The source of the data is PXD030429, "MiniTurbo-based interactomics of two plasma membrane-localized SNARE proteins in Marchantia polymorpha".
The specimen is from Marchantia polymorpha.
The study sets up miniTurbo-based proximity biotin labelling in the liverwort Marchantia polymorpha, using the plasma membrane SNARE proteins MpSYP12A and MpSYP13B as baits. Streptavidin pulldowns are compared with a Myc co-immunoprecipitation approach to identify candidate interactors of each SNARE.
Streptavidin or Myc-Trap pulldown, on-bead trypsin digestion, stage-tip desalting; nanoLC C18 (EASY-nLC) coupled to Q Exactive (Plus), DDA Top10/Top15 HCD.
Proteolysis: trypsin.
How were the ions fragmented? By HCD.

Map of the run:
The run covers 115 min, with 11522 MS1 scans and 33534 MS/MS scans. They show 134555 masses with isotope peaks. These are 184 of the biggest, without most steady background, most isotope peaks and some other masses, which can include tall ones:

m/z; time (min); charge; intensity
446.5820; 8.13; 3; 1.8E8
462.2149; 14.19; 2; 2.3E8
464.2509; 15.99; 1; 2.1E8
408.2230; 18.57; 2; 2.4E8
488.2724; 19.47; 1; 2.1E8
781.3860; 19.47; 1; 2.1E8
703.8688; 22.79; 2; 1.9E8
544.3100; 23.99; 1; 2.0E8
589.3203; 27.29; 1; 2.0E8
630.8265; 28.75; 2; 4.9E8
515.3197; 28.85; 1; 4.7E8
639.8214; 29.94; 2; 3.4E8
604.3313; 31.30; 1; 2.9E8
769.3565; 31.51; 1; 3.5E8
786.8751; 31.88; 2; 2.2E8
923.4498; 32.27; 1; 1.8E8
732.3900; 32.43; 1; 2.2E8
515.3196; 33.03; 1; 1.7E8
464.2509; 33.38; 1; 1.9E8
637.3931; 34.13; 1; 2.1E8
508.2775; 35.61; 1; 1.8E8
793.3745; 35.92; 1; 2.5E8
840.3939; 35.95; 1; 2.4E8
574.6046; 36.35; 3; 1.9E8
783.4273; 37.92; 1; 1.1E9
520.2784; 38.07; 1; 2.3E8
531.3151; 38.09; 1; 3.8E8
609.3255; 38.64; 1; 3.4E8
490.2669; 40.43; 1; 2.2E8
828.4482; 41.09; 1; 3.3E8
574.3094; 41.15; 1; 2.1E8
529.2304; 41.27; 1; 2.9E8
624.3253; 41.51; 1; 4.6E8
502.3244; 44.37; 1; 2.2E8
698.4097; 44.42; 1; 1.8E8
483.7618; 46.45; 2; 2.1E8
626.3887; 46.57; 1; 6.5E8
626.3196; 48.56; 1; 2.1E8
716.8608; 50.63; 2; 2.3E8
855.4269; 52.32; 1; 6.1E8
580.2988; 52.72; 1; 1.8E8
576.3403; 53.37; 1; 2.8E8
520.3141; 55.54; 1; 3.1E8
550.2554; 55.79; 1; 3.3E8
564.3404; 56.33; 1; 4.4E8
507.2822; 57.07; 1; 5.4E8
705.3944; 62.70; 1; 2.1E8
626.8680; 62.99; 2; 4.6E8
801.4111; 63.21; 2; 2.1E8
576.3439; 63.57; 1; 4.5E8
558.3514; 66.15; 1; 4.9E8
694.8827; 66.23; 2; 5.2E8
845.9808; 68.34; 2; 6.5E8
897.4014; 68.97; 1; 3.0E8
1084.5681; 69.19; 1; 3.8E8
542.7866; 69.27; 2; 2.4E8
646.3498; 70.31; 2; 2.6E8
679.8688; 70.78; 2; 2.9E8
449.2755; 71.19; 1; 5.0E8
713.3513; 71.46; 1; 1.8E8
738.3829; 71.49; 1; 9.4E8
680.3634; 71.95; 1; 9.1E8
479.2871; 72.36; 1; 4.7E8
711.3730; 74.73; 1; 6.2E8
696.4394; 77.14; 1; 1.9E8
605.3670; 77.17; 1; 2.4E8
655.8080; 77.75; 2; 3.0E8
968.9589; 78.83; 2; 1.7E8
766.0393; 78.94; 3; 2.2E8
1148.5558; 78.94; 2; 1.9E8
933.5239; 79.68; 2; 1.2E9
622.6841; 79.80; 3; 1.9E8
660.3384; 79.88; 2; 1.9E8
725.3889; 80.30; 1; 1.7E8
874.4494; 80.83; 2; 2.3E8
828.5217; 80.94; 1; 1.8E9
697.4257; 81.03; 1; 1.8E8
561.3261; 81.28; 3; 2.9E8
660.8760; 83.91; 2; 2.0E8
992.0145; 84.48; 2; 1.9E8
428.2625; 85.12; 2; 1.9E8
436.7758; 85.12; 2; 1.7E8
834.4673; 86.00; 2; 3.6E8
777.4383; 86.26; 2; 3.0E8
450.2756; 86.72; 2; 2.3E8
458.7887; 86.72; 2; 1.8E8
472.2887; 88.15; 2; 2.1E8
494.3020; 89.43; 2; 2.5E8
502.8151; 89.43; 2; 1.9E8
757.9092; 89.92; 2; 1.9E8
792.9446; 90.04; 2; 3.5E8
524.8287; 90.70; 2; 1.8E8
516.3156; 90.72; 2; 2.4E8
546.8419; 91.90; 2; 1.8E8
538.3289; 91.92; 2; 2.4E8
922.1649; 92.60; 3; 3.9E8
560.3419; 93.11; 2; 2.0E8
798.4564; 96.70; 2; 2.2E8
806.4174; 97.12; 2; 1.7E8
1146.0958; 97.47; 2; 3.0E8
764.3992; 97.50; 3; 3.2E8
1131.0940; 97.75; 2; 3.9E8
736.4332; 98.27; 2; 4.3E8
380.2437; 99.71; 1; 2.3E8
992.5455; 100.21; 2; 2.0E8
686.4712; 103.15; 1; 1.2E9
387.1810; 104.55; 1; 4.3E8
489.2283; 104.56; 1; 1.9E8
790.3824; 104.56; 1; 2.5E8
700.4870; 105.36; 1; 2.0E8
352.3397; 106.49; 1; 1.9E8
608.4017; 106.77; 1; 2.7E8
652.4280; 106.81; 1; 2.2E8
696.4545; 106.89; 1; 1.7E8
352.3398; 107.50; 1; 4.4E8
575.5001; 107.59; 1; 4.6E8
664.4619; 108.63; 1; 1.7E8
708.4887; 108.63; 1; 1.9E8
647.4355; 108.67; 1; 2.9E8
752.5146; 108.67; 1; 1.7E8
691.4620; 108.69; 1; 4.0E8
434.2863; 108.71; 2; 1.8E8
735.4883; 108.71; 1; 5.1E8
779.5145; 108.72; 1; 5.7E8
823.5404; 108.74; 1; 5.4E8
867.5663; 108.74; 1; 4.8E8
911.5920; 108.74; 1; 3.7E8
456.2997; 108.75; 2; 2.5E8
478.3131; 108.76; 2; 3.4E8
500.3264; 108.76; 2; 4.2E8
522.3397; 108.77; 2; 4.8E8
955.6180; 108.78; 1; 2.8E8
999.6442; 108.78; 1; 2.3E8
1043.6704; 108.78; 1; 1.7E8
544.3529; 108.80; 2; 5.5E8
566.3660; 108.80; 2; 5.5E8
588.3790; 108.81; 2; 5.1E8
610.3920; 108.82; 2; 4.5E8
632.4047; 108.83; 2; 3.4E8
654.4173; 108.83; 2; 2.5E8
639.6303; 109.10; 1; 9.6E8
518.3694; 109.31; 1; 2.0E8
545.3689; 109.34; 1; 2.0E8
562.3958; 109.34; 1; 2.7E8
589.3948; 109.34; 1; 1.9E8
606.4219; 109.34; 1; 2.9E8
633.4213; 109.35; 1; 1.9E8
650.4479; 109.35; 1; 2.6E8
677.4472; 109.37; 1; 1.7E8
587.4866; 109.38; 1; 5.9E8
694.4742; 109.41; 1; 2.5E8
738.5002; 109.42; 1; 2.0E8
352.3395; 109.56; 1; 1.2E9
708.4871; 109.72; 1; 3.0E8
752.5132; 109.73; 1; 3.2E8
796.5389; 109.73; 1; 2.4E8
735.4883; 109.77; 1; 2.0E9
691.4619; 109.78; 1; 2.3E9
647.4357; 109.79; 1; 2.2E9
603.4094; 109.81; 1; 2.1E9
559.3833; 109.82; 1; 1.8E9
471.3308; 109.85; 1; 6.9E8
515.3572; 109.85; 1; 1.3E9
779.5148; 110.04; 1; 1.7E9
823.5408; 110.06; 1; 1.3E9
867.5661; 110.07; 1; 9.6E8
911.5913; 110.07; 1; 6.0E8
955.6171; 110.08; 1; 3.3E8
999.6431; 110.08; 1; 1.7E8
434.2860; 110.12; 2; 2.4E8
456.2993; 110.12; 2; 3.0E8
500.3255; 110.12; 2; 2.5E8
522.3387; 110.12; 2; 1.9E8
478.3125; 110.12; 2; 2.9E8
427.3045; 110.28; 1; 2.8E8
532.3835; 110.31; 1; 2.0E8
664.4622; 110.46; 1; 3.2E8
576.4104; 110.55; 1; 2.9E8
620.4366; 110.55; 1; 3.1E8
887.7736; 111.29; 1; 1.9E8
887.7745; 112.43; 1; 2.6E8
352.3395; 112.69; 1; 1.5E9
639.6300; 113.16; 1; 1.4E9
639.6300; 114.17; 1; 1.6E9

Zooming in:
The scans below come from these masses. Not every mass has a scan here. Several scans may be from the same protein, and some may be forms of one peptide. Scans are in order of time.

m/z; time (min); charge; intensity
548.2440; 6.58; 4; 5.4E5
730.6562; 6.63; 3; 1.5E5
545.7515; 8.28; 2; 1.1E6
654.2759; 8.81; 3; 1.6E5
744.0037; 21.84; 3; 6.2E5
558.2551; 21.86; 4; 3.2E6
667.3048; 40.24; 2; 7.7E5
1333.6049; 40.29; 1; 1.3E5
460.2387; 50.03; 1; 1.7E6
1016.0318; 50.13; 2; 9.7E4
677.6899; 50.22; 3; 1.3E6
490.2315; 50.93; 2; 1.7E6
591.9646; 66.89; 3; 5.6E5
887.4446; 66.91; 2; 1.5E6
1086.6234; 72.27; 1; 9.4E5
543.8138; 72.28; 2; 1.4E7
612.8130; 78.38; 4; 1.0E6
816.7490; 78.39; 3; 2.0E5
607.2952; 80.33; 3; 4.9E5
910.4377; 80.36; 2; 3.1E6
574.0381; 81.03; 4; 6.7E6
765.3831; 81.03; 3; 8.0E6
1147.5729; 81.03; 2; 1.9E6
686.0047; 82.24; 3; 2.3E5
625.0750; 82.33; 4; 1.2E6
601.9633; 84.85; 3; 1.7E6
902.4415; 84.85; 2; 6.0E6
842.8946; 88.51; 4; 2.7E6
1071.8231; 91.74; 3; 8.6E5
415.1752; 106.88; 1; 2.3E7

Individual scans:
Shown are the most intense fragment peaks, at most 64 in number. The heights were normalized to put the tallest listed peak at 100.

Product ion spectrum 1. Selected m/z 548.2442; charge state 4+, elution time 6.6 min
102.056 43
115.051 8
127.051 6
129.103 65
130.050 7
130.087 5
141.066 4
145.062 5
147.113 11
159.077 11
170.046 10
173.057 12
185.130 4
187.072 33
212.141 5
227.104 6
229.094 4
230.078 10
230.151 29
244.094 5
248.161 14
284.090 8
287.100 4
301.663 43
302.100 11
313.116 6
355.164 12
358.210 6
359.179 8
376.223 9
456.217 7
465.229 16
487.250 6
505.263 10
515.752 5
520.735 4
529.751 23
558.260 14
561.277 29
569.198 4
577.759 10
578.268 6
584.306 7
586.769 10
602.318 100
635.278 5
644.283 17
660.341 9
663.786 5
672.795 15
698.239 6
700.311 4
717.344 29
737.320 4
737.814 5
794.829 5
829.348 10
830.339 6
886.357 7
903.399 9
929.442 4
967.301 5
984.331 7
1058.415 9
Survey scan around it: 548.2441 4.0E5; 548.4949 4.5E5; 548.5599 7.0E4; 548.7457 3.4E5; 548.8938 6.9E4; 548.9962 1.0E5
Top candidate: TKGGKDGGGGGGEGGDGEDPEQTK
Probability correct: 99%
Alternative assignments: none found
Peak annotations: 602.318 y5, 129.103 y1-H2O, 102.056 imm. E, 301.663 y5 2+, 187.072 int GE, 717.344 y6, 230.151 b2, 529.751 b13 2+, 644.283 b16 2+, 465.229 b12 2+, 672.795 b17 2+, 248.161 y2, 558.260 b14 2+, 173.057 int DG, 355.164 int PEQ, 302.100 int DGE, 159.077 int GE-CO, 147.113 y1, 505.263 y4, 586.769 b15 2+, 230.078 int DGG, 577.759 b15-H2O 2+, 376.223 y3, 903.399 y8, 115.051 int GG, 284.090 int DGE-H2O, 359.179 y6 2+, 584.306 y5-H2O, 456.217 b12-H2O 2+, 487.250 y4-H2O, 227.104 int PE, 358.210 y3-H2O, 663.786 b17-H2O 2+, 794.829 b19 2+, 212.141 b2-H2O, 635.278 y21 3+, 244.094 int GGE, 130.087 y1-NH3, 145.062 int DG-CO, 287.100 int DGGG, 737.320 b18 2+, 229.094 int GGGG, 929.442 b12, 700.311 y6-NH3
Likely co-fragmented peptide: HSDNDENGDVGNQSR, charge 3, m/z 548.56; its peaks: 561.277 y5, 569.198 b5, 660.341 y6, 698.239 b6, 984.331 b9

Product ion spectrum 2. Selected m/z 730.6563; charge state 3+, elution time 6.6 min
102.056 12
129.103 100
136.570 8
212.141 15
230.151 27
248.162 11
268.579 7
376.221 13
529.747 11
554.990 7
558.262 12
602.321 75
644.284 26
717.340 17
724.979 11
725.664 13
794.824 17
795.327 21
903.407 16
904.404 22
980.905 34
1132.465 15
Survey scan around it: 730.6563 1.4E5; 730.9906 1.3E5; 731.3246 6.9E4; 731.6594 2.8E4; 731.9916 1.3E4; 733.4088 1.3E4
Same neutral mass as scan 1, in a different charge state and at about the same time. The peaks in common include scan 1's b14 2+, b16 2+, b19 2+, y2, y3, y5, y6 and y8.
Top candidate: TKGGKDGGGGGGEGGDGEDPEQTK
Probability correct: 90%
Alternative assignments: none found
Peak annotations: 129.103 y1-H2O, 602.321 y5, 980.905 y22 2+, 230.151 b2, 644.284 b16 2+, 795.327 b19 2+ 13C, 717.340 y6, 794.824 b19 2+, 903.407 y8, 212.141 b2-H2O, 1132.465 y11, 376.221 y3, 558.262 b14 2+, 102.056 imm. E, 248.162 y2, 529.747 b13 2+, 724.979 p-NH3 3+

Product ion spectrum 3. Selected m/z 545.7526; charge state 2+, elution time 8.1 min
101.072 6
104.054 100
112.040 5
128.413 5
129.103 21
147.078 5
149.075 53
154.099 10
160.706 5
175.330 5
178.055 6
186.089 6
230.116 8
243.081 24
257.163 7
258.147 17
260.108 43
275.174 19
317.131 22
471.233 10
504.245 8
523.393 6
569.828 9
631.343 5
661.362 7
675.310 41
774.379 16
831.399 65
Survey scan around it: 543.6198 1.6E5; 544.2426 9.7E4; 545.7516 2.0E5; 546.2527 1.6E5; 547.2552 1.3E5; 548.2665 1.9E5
Top candidate: MQGVGNNDQK
Probability correct: 99%
Alternative assignments: none found
Peak annotations: 104.054 imm. M, 831.399 y8, 260.108 b2, 675.310 y6, 243.081 b2-NH3, 317.131 b3, 129.103 y1-H2O, 275.174 y2, 258.147 y2-NH3, 774.379 y7, 471.233 y9-H2O 2+, 504.245 y4, 257.163 y2-H2O, 101.072 imm. Q, 186.089 int QG

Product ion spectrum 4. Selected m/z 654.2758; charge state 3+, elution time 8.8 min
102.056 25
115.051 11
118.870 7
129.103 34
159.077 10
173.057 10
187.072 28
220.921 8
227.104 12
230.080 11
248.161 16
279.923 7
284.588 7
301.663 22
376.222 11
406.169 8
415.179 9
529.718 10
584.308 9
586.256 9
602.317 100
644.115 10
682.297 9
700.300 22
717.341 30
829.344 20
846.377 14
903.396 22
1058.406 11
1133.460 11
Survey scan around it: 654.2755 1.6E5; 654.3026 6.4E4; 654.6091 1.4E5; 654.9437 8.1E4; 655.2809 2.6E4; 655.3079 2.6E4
Compared with scan 2, this peptide measures about 229.14 Da lighter. The peaks in common include that scan's y2, y3, y5, y6 and y8. Moved by the same mass, divided by the ion's charge: scan 2's b13 2+ to 415.179 (b11 2+ here), b16 2+ to 529.718 (b14 2+ here).
Top candidate: GGKDGGGGGGEGGDGEDPEQTK
Probability correct: 90%
Alternative assignments: none found
Peak annotations: 602.317 y5, 129.103 y1-H2O, 717.341 y6, 187.072 int GE, 102.056 imm. E, 903.396 y8, 700.300 b10, 301.663 y5 2+, 829.344 b11, 248.161 y2, 846.377 y7, 227.104 int PE, 115.051 b2, 1058.406 b14, 376.222 y3, 529.718 b14 2+, 173.057 int DG, 159.077 int GE-CO, 586.256 b8, 415.179 b11 2+, 682.297 b10-H2O, 584.308 y5-H2O, 406.169 b11-H2O 2+

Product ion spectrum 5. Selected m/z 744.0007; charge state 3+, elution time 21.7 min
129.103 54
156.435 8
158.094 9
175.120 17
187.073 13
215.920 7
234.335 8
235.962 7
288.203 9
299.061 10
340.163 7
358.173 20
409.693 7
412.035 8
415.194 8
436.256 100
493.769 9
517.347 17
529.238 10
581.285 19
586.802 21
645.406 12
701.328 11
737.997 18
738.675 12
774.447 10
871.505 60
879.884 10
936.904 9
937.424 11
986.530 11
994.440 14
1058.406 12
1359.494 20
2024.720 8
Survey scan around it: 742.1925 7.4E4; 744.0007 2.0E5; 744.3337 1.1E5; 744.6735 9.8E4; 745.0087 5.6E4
Against scan 4, the neutral mass is about 269.17 Da heavier. Shared peaks include scan 4's b14. Shifted by that mass, divided by the ion's charge: scan 4's y2 to 517.347 (y4 here), y3 to 645.406 (y5 here), y5 to 871.505 (y7 here), y5 2+ to 436.256 (y7 2+ here), y6 to 986.530 (y8 here).
Top candidate: GGKDGGGGGGEGGDGEDPEQTKLR
Probability correct: 99%
Alternative assignments: none found
Peak annotations: 436.256 y7 2+, 871.505 y7, 586.802 y10 2+, 358.173 b4, 1359.494 b17, 737.997 p-H2O 3+, 517.347 y4, 175.120 y1, 994.440 y21 2+, 187.073 int GE, 1058.406 b14, 645.406 y5, 986.530 y8, 701.328 y13 2+, 879.884 y18 2+, 774.447 y6, 529.238 b7, 936.904 y20 2+, 288.203 y2, 493.769 y8 2+, 158.094 y1-NH3, 415.194 b5, 340.163 b4-H2O

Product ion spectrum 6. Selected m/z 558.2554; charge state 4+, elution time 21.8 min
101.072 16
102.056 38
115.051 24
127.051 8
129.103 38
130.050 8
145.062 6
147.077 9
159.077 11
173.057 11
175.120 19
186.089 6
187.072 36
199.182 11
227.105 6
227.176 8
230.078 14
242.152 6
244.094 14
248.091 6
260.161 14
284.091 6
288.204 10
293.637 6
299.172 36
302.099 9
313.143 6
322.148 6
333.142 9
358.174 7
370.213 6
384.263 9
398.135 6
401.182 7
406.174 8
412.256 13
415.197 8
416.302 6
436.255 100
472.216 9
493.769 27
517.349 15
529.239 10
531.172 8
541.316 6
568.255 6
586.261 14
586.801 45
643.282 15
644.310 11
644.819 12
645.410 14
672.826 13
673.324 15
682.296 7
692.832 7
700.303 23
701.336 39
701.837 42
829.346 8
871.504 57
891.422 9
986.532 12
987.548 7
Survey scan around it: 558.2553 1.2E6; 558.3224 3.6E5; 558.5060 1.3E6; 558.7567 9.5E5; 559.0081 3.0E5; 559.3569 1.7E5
The same neutral mass as scan 5, at another charge and at about the same time. The peaks in common include that scan's y4, y5, y7, y7 2+, y8, y8 2+, y10 2+ and y13 2+.
Top candidate: GGKDGGGGGGEGGDGEDPEQTKLR
Probability correct: 99%
Alternative assignments: none found
Peak annotations: 436.255 y7 2+, 871.504 y7, 586.801 y10 2+, 701.837 y13 2+ 13C, 701.336 y13 2+, 102.056 imm. E, 187.072 int GE, 493.769 y8 2+, 115.051 b2, 700.303 b10, 175.120 y1, 101.072 imm. Q, 673.324 y12 2+ 13C, 517.349 y4, 643.282 b9, 230.078 int DGG, 586.261 b8, 645.410 y5, 244.094 int GGE, 672.826 y12 2+, 986.532 y8, 173.057 int DG, 644.310 y11 2+, 159.077 int GE-CO, 529.239 b7, 288.204 y2, 302.099 int DGE, 472.216 b6, 829.346 b11, 415.197 b5, 406.174 b11-H2O 2+, 358.174 b4, 682.296 b10-H2O, 322.148 b9 2+, 568.255 b8-H2O, 145.062 int DG-CO, 313.143 b9-H2O 2+, 227.105 int PE, 284.091 int DGE-H2O, 293.637 b8 2+, 416.302 y3

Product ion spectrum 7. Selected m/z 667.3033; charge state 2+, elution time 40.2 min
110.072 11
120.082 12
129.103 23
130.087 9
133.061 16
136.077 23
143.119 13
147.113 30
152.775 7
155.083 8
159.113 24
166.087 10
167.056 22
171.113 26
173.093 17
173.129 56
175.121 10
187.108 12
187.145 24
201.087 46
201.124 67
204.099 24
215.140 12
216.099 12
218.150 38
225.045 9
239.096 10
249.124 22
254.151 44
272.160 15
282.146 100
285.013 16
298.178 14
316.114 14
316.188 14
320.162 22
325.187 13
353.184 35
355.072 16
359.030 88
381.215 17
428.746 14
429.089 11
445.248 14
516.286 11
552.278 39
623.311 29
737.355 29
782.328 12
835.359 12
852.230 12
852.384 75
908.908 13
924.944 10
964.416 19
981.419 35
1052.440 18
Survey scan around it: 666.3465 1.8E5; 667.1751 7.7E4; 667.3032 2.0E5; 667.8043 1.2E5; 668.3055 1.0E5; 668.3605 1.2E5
Top candidate: [Gln->pyro-Glu]-QAVAEDNAGNYAK
Probability correct: 99%
Alternative assignments: none found
Peak annotations: 282.146 b3, 852.384 y8, 201.124 y2-NH3, 201.087 int AE, 254.151 a3, 552.278 y5, 218.150 y2, 353.184 b4, 981.419 y9, 147.113 y1, 623.311 y6, 737.355 y7, 171.113 int AV, 136.077 imm. Y, 129.103 y1-H2O, 964.416 y9-NH3, 381.215 y3, 173.093 int AE-CO, 316.114 int AED, 143.119 int AV-CO, 325.187 a4, 835.359 y8-NH3, 782.328 b8, 130.087 y1-NH3, 155.083 a2

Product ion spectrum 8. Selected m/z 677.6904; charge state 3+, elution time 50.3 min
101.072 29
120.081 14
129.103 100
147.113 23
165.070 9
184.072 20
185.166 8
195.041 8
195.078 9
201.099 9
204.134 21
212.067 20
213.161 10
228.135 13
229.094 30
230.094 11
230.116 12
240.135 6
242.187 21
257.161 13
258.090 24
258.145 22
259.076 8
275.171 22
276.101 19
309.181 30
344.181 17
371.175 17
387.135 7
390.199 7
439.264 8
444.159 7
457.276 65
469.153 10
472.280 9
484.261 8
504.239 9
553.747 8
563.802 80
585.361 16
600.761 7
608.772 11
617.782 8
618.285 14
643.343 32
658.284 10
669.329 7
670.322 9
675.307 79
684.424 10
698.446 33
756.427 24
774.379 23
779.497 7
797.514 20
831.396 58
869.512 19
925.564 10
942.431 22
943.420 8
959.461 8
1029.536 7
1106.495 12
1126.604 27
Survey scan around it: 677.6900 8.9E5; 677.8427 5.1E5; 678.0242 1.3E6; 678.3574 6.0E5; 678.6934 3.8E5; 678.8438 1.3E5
Compared with scan 3, the neutral mass is about 940.56 Da heavier. Shared peaks include that scan's y2, y4, y6, y7 and y8.
Top candidate: IKTELLVQM[Oxidation]QGVGNNDQK
Probability correct: 99%
Alternative assignments: none found
Peak annotations: 129.103 y1-H2O, 675.307 y6, 831.396 y8, 698.446 b6, 101.072 imm. Q, 147.113 y1, 774.379 y7, 258.145 y2-NH3, 942.431 y9-NH3, 275.171 y2, 242.187 b2, 797.514 b7, 344.181 int TEL, 585.361 b5, 618.285 y5, 257.161 y2-H2O, 1106.495 y10, 608.772 y11-H2O 2+, 658.284 y6-NH3, 472.280 b4, 504.239 y4, 959.461 y9, 553.747 y10 2+, 617.782 y11 2+, 779.497 b7-H2O, 390.199 y3
Likely co-fragmented peptide: NNPC[Carbamidomethyl]LIGEPGVGK, charge 2, m/z 677.84; its peaks: 204.134 y2, 229.094 b2, 457.276 y5, 643.343 y7, 756.427 y8, 869.512 y9, 1029.536 y10

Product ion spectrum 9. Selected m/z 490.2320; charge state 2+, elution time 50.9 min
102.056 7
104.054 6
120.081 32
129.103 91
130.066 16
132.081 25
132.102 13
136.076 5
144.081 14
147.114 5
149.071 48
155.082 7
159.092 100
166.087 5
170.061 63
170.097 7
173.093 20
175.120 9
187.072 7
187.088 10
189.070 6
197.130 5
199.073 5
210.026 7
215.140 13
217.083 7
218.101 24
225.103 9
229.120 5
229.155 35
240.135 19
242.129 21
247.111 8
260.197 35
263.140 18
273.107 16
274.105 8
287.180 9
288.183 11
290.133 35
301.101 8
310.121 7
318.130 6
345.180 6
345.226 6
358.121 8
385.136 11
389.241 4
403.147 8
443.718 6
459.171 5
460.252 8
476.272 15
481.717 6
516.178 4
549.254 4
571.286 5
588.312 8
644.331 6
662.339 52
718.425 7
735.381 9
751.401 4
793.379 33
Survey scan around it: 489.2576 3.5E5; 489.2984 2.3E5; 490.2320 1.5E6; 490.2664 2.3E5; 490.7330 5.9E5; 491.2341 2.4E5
Top candidate: WMGESEKL
Probability correct: 99%
Alternative assignments: none found
Peak annotations: 159.092 imm. W, 662.339 y6, 290.133 a2, 260.197 y2, 793.379 y7, 476.272 y4, 132.102 y1, 403.147 int GESE, 274.105 int GES, 102.056 imm. E, 318.130 b2, 644.331 y6-H2O, 104.054 imm. M, 345.180 int SEK, 481.717 p-NH3 2+, 389.241 y3

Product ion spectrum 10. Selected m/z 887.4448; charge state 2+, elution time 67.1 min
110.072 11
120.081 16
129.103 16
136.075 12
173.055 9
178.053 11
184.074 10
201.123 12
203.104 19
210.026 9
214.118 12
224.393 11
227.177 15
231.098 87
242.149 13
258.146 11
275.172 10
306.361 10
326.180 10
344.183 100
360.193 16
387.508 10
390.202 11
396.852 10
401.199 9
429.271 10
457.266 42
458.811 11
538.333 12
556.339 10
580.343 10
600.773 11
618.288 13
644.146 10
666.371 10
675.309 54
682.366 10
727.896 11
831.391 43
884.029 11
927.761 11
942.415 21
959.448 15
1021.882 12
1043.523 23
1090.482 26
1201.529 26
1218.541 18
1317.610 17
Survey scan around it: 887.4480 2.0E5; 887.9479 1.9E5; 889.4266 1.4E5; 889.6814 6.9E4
Against scan 3, this peptide measures about 683.38 Da heavier. Shared peaks include scan 3's y2, y6 and y8.
Top candidate: TELLVQMQGVGNNDQK
Probability correct: 99%
Alternative assignments: none found
Peak annotations: 344.183 b3, 231.098 b2, 675.309 y6, 831.391 y8, 457.266 b4, 1201.529 y11-NH3, 1090.482 y10, 942.415 y9-NH3, 203.104 a2, 1218.541 y11, 1317.610 y12, 129.103 y1-H2O, 227.177 int LL, 959.448 y9, 618.288 y5, 538.333 b5-H2O, 214.118 int GVG, 258.146 y2-NH3, 600.773 y11-H2O 2+, 390.202 y3, 666.371 b6-H2O, 556.339 b5, 275.172 y2, 429.271 a4

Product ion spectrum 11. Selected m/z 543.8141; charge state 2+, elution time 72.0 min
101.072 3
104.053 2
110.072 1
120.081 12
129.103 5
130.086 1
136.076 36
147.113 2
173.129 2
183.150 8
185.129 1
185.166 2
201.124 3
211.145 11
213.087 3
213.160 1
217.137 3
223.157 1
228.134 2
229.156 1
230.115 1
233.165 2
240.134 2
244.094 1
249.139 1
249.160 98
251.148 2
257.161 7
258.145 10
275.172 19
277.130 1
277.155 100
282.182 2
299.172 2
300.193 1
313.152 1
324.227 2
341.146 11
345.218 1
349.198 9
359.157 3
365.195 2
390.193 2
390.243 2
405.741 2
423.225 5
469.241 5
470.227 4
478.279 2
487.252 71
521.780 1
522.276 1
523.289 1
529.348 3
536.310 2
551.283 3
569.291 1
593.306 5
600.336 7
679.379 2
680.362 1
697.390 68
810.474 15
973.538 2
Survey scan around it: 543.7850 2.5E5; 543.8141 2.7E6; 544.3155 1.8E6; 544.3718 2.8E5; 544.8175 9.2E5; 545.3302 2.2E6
Top candidate: IYIPLPDQK
Probability correct: 99%
Alternative assignments: none found
Peak annotations: 277.155 b2, 249.160 a2, 487.252 y4, 697.390 y6, 136.076 imm. Y, 275.172 y2, 810.474 y7, 211.145 int IP, 341.146 int PDQ, 258.145 y2-NH3, 349.198 y6 2+, 183.150 int IP-CO, 257.161 y2-H2O, 600.336 y5, 469.241 y4-H2O, 423.225 int PLPD, 129.103 y1-H2O, 470.227 y4-NH3, 213.087 int PD, 101.072 imm. Q, 551.283 int PLPDQ, 147.113 y1, 679.379 y6-H2O, 973.538 y8, 405.741 y7 2+, 390.243 b3, 324.227 int IPL, 244.094 int DQ, 680.362 y6-NH3, 130.086 y1-NH3

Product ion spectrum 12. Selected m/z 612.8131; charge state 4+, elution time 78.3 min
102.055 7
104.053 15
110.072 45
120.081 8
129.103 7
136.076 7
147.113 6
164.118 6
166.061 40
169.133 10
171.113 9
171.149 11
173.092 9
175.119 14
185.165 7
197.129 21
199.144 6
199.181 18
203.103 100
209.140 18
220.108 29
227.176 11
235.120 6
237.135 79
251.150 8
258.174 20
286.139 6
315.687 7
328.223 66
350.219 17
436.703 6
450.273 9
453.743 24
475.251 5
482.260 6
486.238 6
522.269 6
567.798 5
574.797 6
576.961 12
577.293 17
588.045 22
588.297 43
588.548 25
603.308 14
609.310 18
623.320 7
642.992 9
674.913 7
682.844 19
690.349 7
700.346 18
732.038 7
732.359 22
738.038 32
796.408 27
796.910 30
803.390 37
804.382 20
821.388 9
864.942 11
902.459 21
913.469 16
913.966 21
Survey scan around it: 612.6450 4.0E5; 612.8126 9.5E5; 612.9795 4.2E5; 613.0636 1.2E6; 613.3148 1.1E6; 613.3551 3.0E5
Top candidate: VHLGDTPHNLTELDFEDLARR
Probability correct: 99%
Alternative assignments: none found
Peak annotations: 237.135 b2, 110.072 imm. H, 588.297 y20 4+ 13C, 738.038 y19 3+, 796.910 y13 2+ 13C, 796.408 y13 2+, 588.548 y20 4+ 13C2, 453.743 y7 2+, 588.045 y20 4+, 913.966 y15 2+ 13C, 258.174 y4 2+, 682.844 y11 2+, 209.140 a2, 609.310 y15 3+, 700.346 y18 3+, 577.293 y14 3+ 13C, 350.219 b3, 913.469 y15 2+, 175.119 y1, 576.961 y14 3+, 864.942 y14 2+, 642.992 y16 3+, 120.081 imm. F, 315.687 y5 2+, 623.320 b6, 102.055 imm. E, 286.139 int LGD, 522.269 b5, 486.238 b9 2+, 567.798 y9 2+
Likely co-fragmented peptide: LLEYGNMLVAEQDNVK, charge 3, m/z 612.65; its peaks: 147.113 y1, 227.176 b2, 475.251 y4, 603.308 y5, 690.349 b6, 803.390 y7, 821.388 b7, 902.459 y8

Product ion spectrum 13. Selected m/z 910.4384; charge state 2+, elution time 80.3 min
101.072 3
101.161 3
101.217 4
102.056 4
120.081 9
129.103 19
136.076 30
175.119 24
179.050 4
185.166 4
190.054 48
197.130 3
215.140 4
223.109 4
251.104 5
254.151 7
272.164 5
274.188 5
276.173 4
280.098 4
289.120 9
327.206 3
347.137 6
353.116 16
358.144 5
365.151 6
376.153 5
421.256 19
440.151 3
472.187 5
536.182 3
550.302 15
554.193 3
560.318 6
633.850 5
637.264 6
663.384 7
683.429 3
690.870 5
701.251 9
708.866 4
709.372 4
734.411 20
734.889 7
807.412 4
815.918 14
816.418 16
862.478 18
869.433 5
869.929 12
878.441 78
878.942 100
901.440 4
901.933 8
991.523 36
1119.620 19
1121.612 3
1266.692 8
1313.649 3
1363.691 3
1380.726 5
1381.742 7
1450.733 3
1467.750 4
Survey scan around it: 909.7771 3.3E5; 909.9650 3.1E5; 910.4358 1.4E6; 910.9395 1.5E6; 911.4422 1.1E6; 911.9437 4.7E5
Top candidate: [Acetyl]-M[Oxidation]YSNFKEQAIEFVR
Probability correct: 99%
Alternative assignments: none found
Peak annotations: 878.942 p-CH4SO 2+ 13C, 878.441 p-CH4SO 2+, 190.054 b1, 991.523 y8, 136.076 imm. Y, 175.119 y1, 734.411 y6, 421.256 y3, 1119.620 y9, 862.478 y7, 816.418 y13 2+ 13C, 353.116 b2, 550.302 y4, 815.918 y13 2+, 701.251 b5, 120.081 imm. F, 289.120 b2-CH4SO, 901.933 p-NH3 2+, 1266.692 y10, 663.384 y5, 637.264 b5-CH4SO, 560.318 y9 2+, 690.870 y11 2+, 1380.726 y11, 274.188 y2, 251.104 int YS, 376.153 b3-CH4SO, 633.850 y10 2+, 276.173 int FK, 102.056 imm. E, 1467.750 y12, 901.440 p-H2O 2+, 223.109 int YS-CO, 807.412 y13-NH3 2+, 536.182 b4-H2O, 1363.691 y11-NH3, 101.072 imm. Q, 440.151 b3, 1450.733 y12-NH3, 554.193 b4

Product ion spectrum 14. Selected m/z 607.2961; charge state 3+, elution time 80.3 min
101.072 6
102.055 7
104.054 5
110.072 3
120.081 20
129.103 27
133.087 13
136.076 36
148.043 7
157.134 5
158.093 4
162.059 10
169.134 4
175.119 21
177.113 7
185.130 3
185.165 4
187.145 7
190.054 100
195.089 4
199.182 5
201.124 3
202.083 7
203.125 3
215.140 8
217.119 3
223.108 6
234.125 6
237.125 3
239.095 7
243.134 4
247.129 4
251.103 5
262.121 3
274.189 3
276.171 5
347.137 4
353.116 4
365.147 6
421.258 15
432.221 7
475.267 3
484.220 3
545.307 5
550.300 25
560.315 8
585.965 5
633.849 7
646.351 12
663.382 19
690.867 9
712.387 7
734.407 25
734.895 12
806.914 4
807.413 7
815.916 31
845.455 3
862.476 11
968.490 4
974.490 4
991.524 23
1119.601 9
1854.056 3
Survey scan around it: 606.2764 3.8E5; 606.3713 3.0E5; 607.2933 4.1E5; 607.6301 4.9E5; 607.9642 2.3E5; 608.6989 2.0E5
Same neutral mass as scan 13, in a different charge state and at about the same time. The peaks in common include that scan's y5, y7, y8, y9, y9 2+, y10 2+, y11 2+ and y13 2+.
Top candidate: [Acetyl]-M[Oxidation]YSNFKEQAIEFVR
Probability correct: 99%
Alternative assignments: none found
Peak annotations: 190.054 b1, 136.076 imm. Y, 815.916 y13 2+, 550.300 y4, 991.524 y8, 175.119 y1, 120.081 imm. F, 663.382 y5, 421.258 y3, 646.351 y5-NH3, 862.476 y7, 162.059 a1, 690.867 y11 2+, 1119.601 y9, 215.140 int IE-CO, 560.315 y9 2+, 202.083 int SN, 633.849 y10 2+, 807.413 y13-NH3 2+, 102.055 imm. E, 234.125 int NF-CO, 223.108 int YS-CO, 365.147 int YSN, 101.072 imm. Q, 157.134 int AI-CO, 104.054 imm. M, 251.103 int YS, 276.171 int FK, 585.965 p-CH4SO 3+, 243.134 int IE, 347.137 int YSN-H2O, 353.116 b2, 806.914 y13-H2O 2+, 158.093 y1-NH3, 974.490 y8-NH3, 262.121 int NF, 274.189 y2, 845.455 y7-NH3, 185.130 int AI

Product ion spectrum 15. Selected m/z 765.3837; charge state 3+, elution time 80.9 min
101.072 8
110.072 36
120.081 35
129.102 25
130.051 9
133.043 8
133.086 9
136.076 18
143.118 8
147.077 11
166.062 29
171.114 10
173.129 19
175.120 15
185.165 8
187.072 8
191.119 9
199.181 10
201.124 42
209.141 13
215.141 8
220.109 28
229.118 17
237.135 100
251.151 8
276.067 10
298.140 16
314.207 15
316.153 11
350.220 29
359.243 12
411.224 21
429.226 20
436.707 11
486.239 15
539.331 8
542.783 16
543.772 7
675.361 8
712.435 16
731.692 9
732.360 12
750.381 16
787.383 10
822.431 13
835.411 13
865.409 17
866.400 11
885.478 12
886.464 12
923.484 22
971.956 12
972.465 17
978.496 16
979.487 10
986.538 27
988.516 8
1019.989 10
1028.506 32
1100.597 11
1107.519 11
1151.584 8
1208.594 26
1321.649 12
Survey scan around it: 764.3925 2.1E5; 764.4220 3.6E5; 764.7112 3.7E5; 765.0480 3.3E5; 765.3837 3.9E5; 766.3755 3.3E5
Top candidate: VHLGDTPHNLTELDFEDLAR with an M+2 precursor
Probability correct: 99%
Alternative assignments: none found
Peak annotations: 237.135 b2, 201.124 int LD-CO, 110.072 imm. H, 120.081 imm. F, 1028.506 y18 2+, 350.220 b3, 1208.594 y10, 865.409 y7, 229.118 int LD, 972.465 y17 2+ 13C, 750.381 y6, 542.783 b10 2+, 978.496 y8, 486.239 b9 2+, 175.120 y1, 209.141 a2, 835.411 y14 2+, 359.243 y3, 971.956 y17 2+, 732.360 y6-H2O, 171.114 int LG, 1019.989 y18-NH3 2+, 731.692 y19 3+, 143.118 int LG-CO, 251.151 int HL, 215.141 int LT

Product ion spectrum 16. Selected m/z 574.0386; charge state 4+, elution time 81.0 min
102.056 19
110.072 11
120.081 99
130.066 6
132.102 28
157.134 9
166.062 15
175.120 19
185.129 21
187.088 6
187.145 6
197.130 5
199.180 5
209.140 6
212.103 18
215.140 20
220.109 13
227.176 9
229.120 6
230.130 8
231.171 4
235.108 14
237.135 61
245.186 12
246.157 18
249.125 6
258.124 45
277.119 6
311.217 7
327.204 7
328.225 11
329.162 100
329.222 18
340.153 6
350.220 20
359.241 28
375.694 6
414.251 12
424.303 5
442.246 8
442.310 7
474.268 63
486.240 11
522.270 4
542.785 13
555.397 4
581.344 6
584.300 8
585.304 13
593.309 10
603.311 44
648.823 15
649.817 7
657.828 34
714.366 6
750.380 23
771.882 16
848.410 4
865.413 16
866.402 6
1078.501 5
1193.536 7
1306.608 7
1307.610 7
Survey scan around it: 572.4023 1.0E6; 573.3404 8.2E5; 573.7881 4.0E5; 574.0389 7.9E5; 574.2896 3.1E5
Top candidate: VHLGDTPHNLTELDFEDLAR with an M+1 precursor
Probability correct: 99%
Alternative assignments: none found
Peak annotations: 120.081 imm. F, 474.268 y4, 237.135 b2, 603.311 y5, 657.828 b12 2+, 359.241 y3, 750.380 y6, 185.129 int LA, 350.220 b3, 215.140 int LT, 175.120 y1, 102.056 imm. E, 246.157 y2, 771.882 b14 2+, 865.413 y7, 648.823 b12-H2O 2+, 585.304 y5-H2O, 542.785 b10 2+, 486.240 b9 2+, 110.072 imm. H, 593.309 b11 2+, 157.134 int LA-CO, 584.300 b11-H2O 2+, 375.694 y6 2+, 187.145 int LT-CO, 209.140 a2, 249.125 int FE-CO, 229.120 int LD, 714.366 b13 2+, 277.119 int FE, 197.130 int LT-H2O, 522.270 b5

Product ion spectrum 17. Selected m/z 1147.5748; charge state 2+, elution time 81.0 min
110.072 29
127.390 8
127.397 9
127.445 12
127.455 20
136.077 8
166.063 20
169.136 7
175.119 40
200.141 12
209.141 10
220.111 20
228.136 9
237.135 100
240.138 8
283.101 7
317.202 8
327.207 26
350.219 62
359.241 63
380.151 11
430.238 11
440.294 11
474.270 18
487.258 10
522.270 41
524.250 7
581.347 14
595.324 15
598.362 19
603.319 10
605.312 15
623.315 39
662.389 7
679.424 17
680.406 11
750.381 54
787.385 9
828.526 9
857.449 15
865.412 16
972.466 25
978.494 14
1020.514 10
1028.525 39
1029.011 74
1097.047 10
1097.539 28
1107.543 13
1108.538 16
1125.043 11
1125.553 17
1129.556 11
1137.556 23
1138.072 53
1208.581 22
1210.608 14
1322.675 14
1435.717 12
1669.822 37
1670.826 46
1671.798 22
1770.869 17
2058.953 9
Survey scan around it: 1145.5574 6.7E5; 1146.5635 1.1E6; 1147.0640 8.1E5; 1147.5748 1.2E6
Top candidate: VHLGDTPHNLTELDFEDLAR with an M+2 precursor
Probability correct: 99%
Alternative assignments: none found
Peak annotations: 237.135 b2, 359.241 y3, 350.219 b3, 750.381 y6, 1138.072 p-NH3 2+, 1670.826 y14 13C, 522.270 b5, 175.119 y1, 623.315 b6, 1669.822 y14, 110.072 imm. H, 1137.556 p-H2O 2+, 1671.798 b15-H2O, 1208.581 y10, 474.270 y4, 1770.869 y15, 865.412 y7, 1108.538 y9 13C, 595.324 a6, 605.312 b6-H2O, 978.494 y8, 1107.543 y9, 1435.717 y12, 200.141 int NL-CO, 209.141 a2, 603.319 y5, 1097.047 y19 2+, 228.136 int NL

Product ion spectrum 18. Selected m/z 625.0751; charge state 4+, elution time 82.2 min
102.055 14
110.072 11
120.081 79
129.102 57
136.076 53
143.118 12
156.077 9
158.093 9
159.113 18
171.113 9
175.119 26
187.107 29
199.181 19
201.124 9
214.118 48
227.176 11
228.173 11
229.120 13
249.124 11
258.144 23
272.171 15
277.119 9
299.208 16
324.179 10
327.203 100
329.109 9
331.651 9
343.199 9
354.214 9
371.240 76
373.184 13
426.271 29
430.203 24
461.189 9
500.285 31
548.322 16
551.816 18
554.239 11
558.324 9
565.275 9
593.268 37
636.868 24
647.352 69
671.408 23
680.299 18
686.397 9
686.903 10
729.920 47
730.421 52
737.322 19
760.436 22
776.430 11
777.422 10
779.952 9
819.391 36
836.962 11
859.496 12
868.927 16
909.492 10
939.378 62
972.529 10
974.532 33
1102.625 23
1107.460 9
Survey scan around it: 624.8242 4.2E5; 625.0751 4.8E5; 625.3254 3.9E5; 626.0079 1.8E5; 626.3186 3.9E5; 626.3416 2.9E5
Top candidate: RTDGYSGSDVSVAVKDVLFEPVR with an M+1 precursor
Probability correct: 99%
Alternative assignments: none found
Peak annotations: 120.081 imm. F, 371.240 y3, 647.352 y5, 939.378 b9, 136.076 imm. Y, 730.421 y13 2+ 13C, 729.920 y13 2+, 593.268 b5, 819.391 b16 2+, 974.532 y8, 500.285 y4, 187.107 int VS, 175.119 y1, 636.868 y11 2+, 430.203 b4, 258.144 int SVA, 1102.625 y9, 760.436 y6, 737.322 b7, 551.816 y9 2+, 680.299 b6, 159.113 int VS-CO, 868.927 b17 2+, 299.208 int AVK, 102.055 imm. E, 373.184 b3, 143.118 int VA-CO, 859.496 y7, 249.124 int FE-CO, 228.173 int VK, 554.239 b11-H2O 2+, 836.962 y15 2+, 324.179 y5 2+, 565.275 a5, 277.119 int FE, 331.651 b6-H2O 2+, 343.199 int VKD, 158.093 y1-NH3, 171.113 int VA, 461.189 b9-H2O 2+, 354.214 y3-NH3

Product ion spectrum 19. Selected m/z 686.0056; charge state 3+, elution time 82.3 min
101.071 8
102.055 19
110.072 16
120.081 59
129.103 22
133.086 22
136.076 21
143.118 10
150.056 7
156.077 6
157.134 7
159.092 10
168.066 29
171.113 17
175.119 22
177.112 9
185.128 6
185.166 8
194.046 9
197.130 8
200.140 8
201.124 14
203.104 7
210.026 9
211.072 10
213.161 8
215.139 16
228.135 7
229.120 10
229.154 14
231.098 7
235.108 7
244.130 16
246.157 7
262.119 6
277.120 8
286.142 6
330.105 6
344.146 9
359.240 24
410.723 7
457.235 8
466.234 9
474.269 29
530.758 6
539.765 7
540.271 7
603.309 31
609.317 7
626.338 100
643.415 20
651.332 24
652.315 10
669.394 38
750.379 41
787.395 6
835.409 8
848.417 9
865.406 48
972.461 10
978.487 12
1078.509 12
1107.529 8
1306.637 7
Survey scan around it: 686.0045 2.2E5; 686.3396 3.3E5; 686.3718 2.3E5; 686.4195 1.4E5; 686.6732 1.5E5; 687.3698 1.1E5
Top candidate: LGDTPHNLTELDFEDLAR
Probability correct: 99%
Alternative assignments: none found
Peak annotations: 120.081 imm. F, 865.406 y7, 750.379 y6, 603.309 y5, 474.269 y4, 359.240 y3, 175.119 y1, 102.055 imm. E, 171.113 b2, 110.072 imm. H, 215.139 int LT, 1078.509 b10, 978.487 y8, 229.120 y4-NH3 2+, 143.118 a2, 848.417 b8, 466.234 b5-H2O, 835.409 y14 2+, 277.120 int FE, 197.130 int LT-H2O, 1107.529 y9, 200.140 int NL-CO, 457.235 y4-NH3, 540.271 b10 2+ 13C, 246.157 y2, 203.104 int TE-CO, 539.765 b10 2+, 1306.637 b12, 231.098 int TE, 228.135 int NL, 157.134 int LA-CO, 286.142 b3, 530.758 b10-H2O 2+, 185.128 int LA

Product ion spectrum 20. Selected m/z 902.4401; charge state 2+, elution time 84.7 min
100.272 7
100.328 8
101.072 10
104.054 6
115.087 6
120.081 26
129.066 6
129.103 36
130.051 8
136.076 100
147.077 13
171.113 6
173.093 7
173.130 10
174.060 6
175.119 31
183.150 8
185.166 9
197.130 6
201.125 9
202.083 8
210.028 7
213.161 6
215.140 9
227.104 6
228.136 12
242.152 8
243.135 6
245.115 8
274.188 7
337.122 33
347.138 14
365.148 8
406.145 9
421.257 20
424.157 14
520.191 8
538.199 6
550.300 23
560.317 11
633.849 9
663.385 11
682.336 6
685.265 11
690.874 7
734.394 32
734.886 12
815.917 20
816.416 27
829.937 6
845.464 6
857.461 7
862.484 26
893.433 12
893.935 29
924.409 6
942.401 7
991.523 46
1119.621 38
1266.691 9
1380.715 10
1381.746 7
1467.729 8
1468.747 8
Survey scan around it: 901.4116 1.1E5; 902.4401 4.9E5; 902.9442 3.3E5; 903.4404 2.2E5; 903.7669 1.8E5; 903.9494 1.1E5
Against scan 13, this peptide measures about 16.00 Da lighter. Shared peaks include that scan's y8, y9, y9 2+, y10, y10 2+, y11, y11 2+ and y13 2+. Shifted by that mass: scan 13's b1 to 174.060, b2 to 337.122, b3 to 424.157, b4 to 538.199, b5 to 685.265.
Top candidate: [Acetyl]-MYSNFKEQAIEFVR
Probability correct: 99%
Alternative assignments: none found
Peak annotations: 136.076 imm. Y, 991.523 y8, 1119.621 y9, 337.122 b2, 734.394 y12 2+, 175.119 y1, 893.935 p-NH3 2+, 816.416 y13 2+ 13C, 120.081 imm. F, 862.484 y7, 550.300 y4, 421.257 y3, 815.917 y13 2+, 424.157 b3, 347.138 int YSN-H2O, 893.433 p-H2O 2+, 663.385 y5, 685.265 b5, 560.317 y9 2+, 1380.715 y11, 101.072 imm. Q, 406.145 b3-H2O, 633.849 y10 2+, 1266.691 y10, 215.140 int IE-CO, 365.148 int YSN, 520.191 b4-H2O, 202.083 int SN, 690.874 y11 2+, 274.188 y2, 942.401 b7, 243.135 int IE, 845.464 y7-NH3, 924.409 b7-H2O, 104.054 imm. M, 174.060 b1, 538.199 b4

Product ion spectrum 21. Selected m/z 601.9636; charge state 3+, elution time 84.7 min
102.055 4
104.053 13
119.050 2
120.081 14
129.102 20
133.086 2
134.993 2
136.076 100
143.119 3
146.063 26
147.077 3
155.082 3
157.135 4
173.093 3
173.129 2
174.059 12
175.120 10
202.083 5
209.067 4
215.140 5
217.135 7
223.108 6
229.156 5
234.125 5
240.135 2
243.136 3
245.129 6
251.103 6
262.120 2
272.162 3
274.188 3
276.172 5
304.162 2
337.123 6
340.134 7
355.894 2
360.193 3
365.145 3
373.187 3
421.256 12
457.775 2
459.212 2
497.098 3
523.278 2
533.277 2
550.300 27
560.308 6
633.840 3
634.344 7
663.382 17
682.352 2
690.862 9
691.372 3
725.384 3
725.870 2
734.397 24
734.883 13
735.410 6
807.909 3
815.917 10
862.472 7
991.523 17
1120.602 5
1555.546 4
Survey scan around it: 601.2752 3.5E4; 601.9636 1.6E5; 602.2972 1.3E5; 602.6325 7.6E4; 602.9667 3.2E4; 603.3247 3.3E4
Same neutral mass as scan 20, in a different charge state and at about the same time. Recurring here: scan 20's y4, y5, y7, y8, y9 2+, y10 2+, y11 2+ and y13 2+.
Top candidate: [Acetyl]-MYSNFKEQAIEFVR
Probability correct: 99%
Alternative assignments: none found
Peak annotations: 136.076 imm. Y, 550.300 y4, 146.063 a1, 663.382 y5, 991.523 y8, 120.081 imm. F, 104.053 imm. M, 421.256 y3, 174.059 b1, 815.917 y13 2+, 175.120 y1, 690.862 y11 2+, 862.472 y7, 560.308 y9 2+, 337.123 b2, 223.108 int YS-CO, 251.103 int YS, 276.172 int FK, 202.083 int SN, 215.140 int IE-CO, 234.125 int NF-CO, 102.055 imm. E, 633.840 y10 2+, 274.188 y2, 365.145 int YSN, 725.384 y12-H2O 2+, 243.136 int IE, 533.277 y4-NH3, 725.870 y12-NH3 2+, 682.352 y11-NH3 2+, 262.120 int NF

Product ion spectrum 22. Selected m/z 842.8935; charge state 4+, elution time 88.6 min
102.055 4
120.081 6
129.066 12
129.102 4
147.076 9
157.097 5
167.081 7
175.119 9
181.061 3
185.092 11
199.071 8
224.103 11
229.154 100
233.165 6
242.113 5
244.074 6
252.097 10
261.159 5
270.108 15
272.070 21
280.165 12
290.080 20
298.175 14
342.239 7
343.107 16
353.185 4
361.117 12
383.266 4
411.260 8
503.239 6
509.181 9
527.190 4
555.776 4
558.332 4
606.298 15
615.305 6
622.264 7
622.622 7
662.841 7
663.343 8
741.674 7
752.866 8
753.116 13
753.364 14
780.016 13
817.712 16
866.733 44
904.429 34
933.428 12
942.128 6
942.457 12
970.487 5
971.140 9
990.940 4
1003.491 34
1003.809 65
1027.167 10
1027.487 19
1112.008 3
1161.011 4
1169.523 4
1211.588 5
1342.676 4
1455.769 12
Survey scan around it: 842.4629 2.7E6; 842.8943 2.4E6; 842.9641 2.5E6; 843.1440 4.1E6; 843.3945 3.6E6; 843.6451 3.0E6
Top candidate: EC[Carbamidomethyl]APSIIFIDEIDSLC[Carbamidomethyl]GTRGEGNESEASRR
Probability correct: 99%
Alternative assignments: none found
Peak annotations: 866.733 y23 3+, 904.429 y24 3+, 1003.491 y27 3+, 272.070 b2-H2O, 290.080 b2, 817.712 y22 3+, 343.107 b3-H2O, 298.175 int PSI, 753.364 y14 2+, 780.016 y21 3+, 753.116 y27 4+ 13C, 942.457 y25 3+ 13C, 280.165 int PSI-H2O, 933.428 y17 2+, 361.117 b3, 185.092 int PS, 1027.167 y28 3+, 175.119 y1, 971.140 y26 3+, 752.866 y27 4+, 411.260 int PSII, 741.674 y20 3+, 167.081 int PS-H2O, 622.622 y17 3+, 503.239 y9 2+, 233.165 int IF-CO, 942.128 y25 3+, 120.081 imm. F, 157.097 int PS-CO, 261.159 int IF, 527.190 b5-H2O, 1169.523 y21 2+, 353.185 y6 2+, 102.055 a1, 1161.011 y21-NH3 2+, 558.332 int PSIIF, 990.940 y18 2+, 1112.008 y20 2+

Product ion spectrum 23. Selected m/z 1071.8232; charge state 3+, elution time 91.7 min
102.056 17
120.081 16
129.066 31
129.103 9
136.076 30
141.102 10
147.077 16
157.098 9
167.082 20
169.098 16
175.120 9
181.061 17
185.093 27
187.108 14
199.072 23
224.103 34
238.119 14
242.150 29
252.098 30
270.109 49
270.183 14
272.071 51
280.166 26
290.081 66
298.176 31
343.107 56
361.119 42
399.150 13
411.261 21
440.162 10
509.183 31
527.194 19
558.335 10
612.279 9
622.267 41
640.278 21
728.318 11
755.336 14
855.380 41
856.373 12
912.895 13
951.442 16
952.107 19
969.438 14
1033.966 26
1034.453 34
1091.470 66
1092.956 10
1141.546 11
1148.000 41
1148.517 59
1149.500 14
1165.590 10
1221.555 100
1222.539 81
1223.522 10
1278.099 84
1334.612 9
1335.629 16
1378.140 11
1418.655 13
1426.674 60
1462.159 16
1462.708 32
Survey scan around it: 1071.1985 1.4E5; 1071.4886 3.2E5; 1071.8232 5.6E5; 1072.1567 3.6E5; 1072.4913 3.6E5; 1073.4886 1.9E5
Top candidate: EC[Carbamidomethyl]APSIIFIDEIDSLC[Carbamidomethyl]GTRGEGNESEASR with an M+1 precursor
Probability correct: 99%
Alternative assignments: none found
Peak annotations: 1221.555 y22 2+, 1278.099 y23 2+, 1091.470 y20 2+, 290.081 b2, 1426.674 y26 2+, 343.107 b3-H2O, 272.071 b2-H2O, 361.119 b3, 855.380 y16 2+, 1148.000 y21 2+, 298.176 int PSI, 185.093 int PS, 280.166 int PSI-H2O, 1033.966 y19 2+, 640.278 b6-H2O, 411.261 int PSII, 167.082 int PS-H2O, 527.194 b5-H2O, 102.056 a1, 169.098 int AP, 120.081 imm. F, 969.438 y18 2+, 755.336 y14 2+, 912.895 y17 2+, 1378.140 y25 2+, 141.102 int AP-CO, 440.162 b4-H2O, 1334.612 y24 2+, 157.098 int PS-CO, 175.120 y1

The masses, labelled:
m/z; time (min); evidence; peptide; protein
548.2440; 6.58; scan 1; TKGGKDGGGGGGEGGDGEDPEQTK; Vesicle-fusing ATPase (A0A2R6WR71)
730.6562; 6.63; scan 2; TKGGKDGGGGGGEGGDGEDPEQTK; Vesicle-fusing ATPase (A0A2R6WR71)
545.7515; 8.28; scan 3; MQGVGNNDQK; Vesicle-fusing ATPase (A0A2R6WR71)
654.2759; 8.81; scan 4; GGKDGGGGGGEGGDGEDPEQTK; Vesicle-fusing ATPase (A0A2R6WR71)
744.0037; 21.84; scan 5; GGKDGGGGGGEGGDGEDPEQTKLR; Vesicle-fusing ATPase (A0A2R6WR71)
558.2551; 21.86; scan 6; GGKDGGGGGGEGGDGEDPEQTKLR; Vesicle-fusing ATPase (A0A2R6WR71)
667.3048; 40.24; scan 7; [Gln->pyro-Glu]-QAVAEDNAGNYAK; Vesicle-fusing ATPase (A0A2R6WR71)
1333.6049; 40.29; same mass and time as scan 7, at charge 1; [Gln->pyro-Glu]-QAVAEDNAGNYAK; Vesicle-fusing ATPase (A0A2R6WR71)
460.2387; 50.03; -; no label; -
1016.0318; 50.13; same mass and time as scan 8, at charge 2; IKTELLVQM[Oxidation]QGVGNNDQK; Vesicle-fusing ATPase (A0A2R6WR71)
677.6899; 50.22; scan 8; IKTELLVQM[Oxidation]QGVGNNDQK; Vesicle-fusing ATPase (A0A2R6WR71)
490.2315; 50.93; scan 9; WMGESEKL; Vesicle-fusing ATPase (A0A2R6WR71)
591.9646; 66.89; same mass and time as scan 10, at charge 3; TELLVQMQGVGNNDQK; Vesicle-fusing ATPase (A0A2R6WR71)
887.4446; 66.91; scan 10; TELLVQMQGVGNNDQK; Vesicle-fusing ATPase (A0A2R6WR71)
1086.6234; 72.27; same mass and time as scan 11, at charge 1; IYIPLPDQK; Vesicle-fusing ATPase (A0A2R6WR71)
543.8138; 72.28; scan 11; IYIPLPDQK; Vesicle-fusing ATPase (A0A2R6WR71)
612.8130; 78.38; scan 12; VHLGDTPHNLTELDFEDLARR; Vesicle-fusing ATPase (A0A2R6WR71)
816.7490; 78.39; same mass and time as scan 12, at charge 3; VHLGDTPHNLTELDFEDLARR; Vesicle-fusing ATPase (A0A2R6WR71)
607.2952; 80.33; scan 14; [Acetyl]-M[Oxidation]YSNFKEQAIEFVR; Vesicle-fusing ATPase (A0A2R6WR71)
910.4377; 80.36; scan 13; [Acetyl]-M[Oxidation]YSNFKEQAIEFVR; Vesicle-fusing ATPase (A0A2R6WR71)
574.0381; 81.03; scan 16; VHLGDTPHNLTELDFEDLAR with an M+1 precursor; Vesicle-fusing ATPase (A0A2R6WR71)
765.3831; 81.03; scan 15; VHLGDTPHNLTELDFEDLAR with an M+2 precursor; Vesicle-fusing ATPase (A0A2R6WR71)
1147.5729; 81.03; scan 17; VHLGDTPHNLTELDFEDLAR with an M+2 precursor; Vesicle-fusing ATPase (A0A2R6WR71)
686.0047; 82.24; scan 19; LGDTPHNLTELDFEDLAR; Vesicle-fusing ATPase (A0A2R6WR71)
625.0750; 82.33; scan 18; RTDGYSGSDVSVAVKDVLFEPVR with an M+1 precursor; Vesicle-fusing ATPase (A0A2R6WR71)
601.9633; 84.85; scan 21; [Acetyl]-MYSNFKEQAIEFVR; Vesicle-fusing ATPase (A0A2R6WR71)
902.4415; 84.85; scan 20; [Acetyl]-MYSNFKEQAIEFVR; Vesicle-fusing ATPase (A0A2R6WR71)
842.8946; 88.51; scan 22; EC[Carbamidomethyl]APSIIFIDEIDSLC[Carbamidomethyl]GTRGEGNESEASRR; Vesicle-fusing ATPase (A0A2R6WR71)
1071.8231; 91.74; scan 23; EC[Carbamidomethyl]APSIIFIDEIDSLC[Carbamidomethyl]GTRGEGNESEASR with an M+1 precursor; Vesicle-fusing ATPase (A0A2R6WR71)
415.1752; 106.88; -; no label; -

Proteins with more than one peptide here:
- Scans 1, 2, 3, 4, 5, 6, 7, 8, 9, 10, 11, 12, 13, 14, 15, 16, 17, 18, 19, 20, 21, 22 and 23: 16 peptides of Vesicle-fusing ATPase (MARPO_0064s0038, A0A2R6WR71). These scans cover residues 1-27, 96-121, 211-218, 228-275, 300-308 and 316-358 of its 448 residues.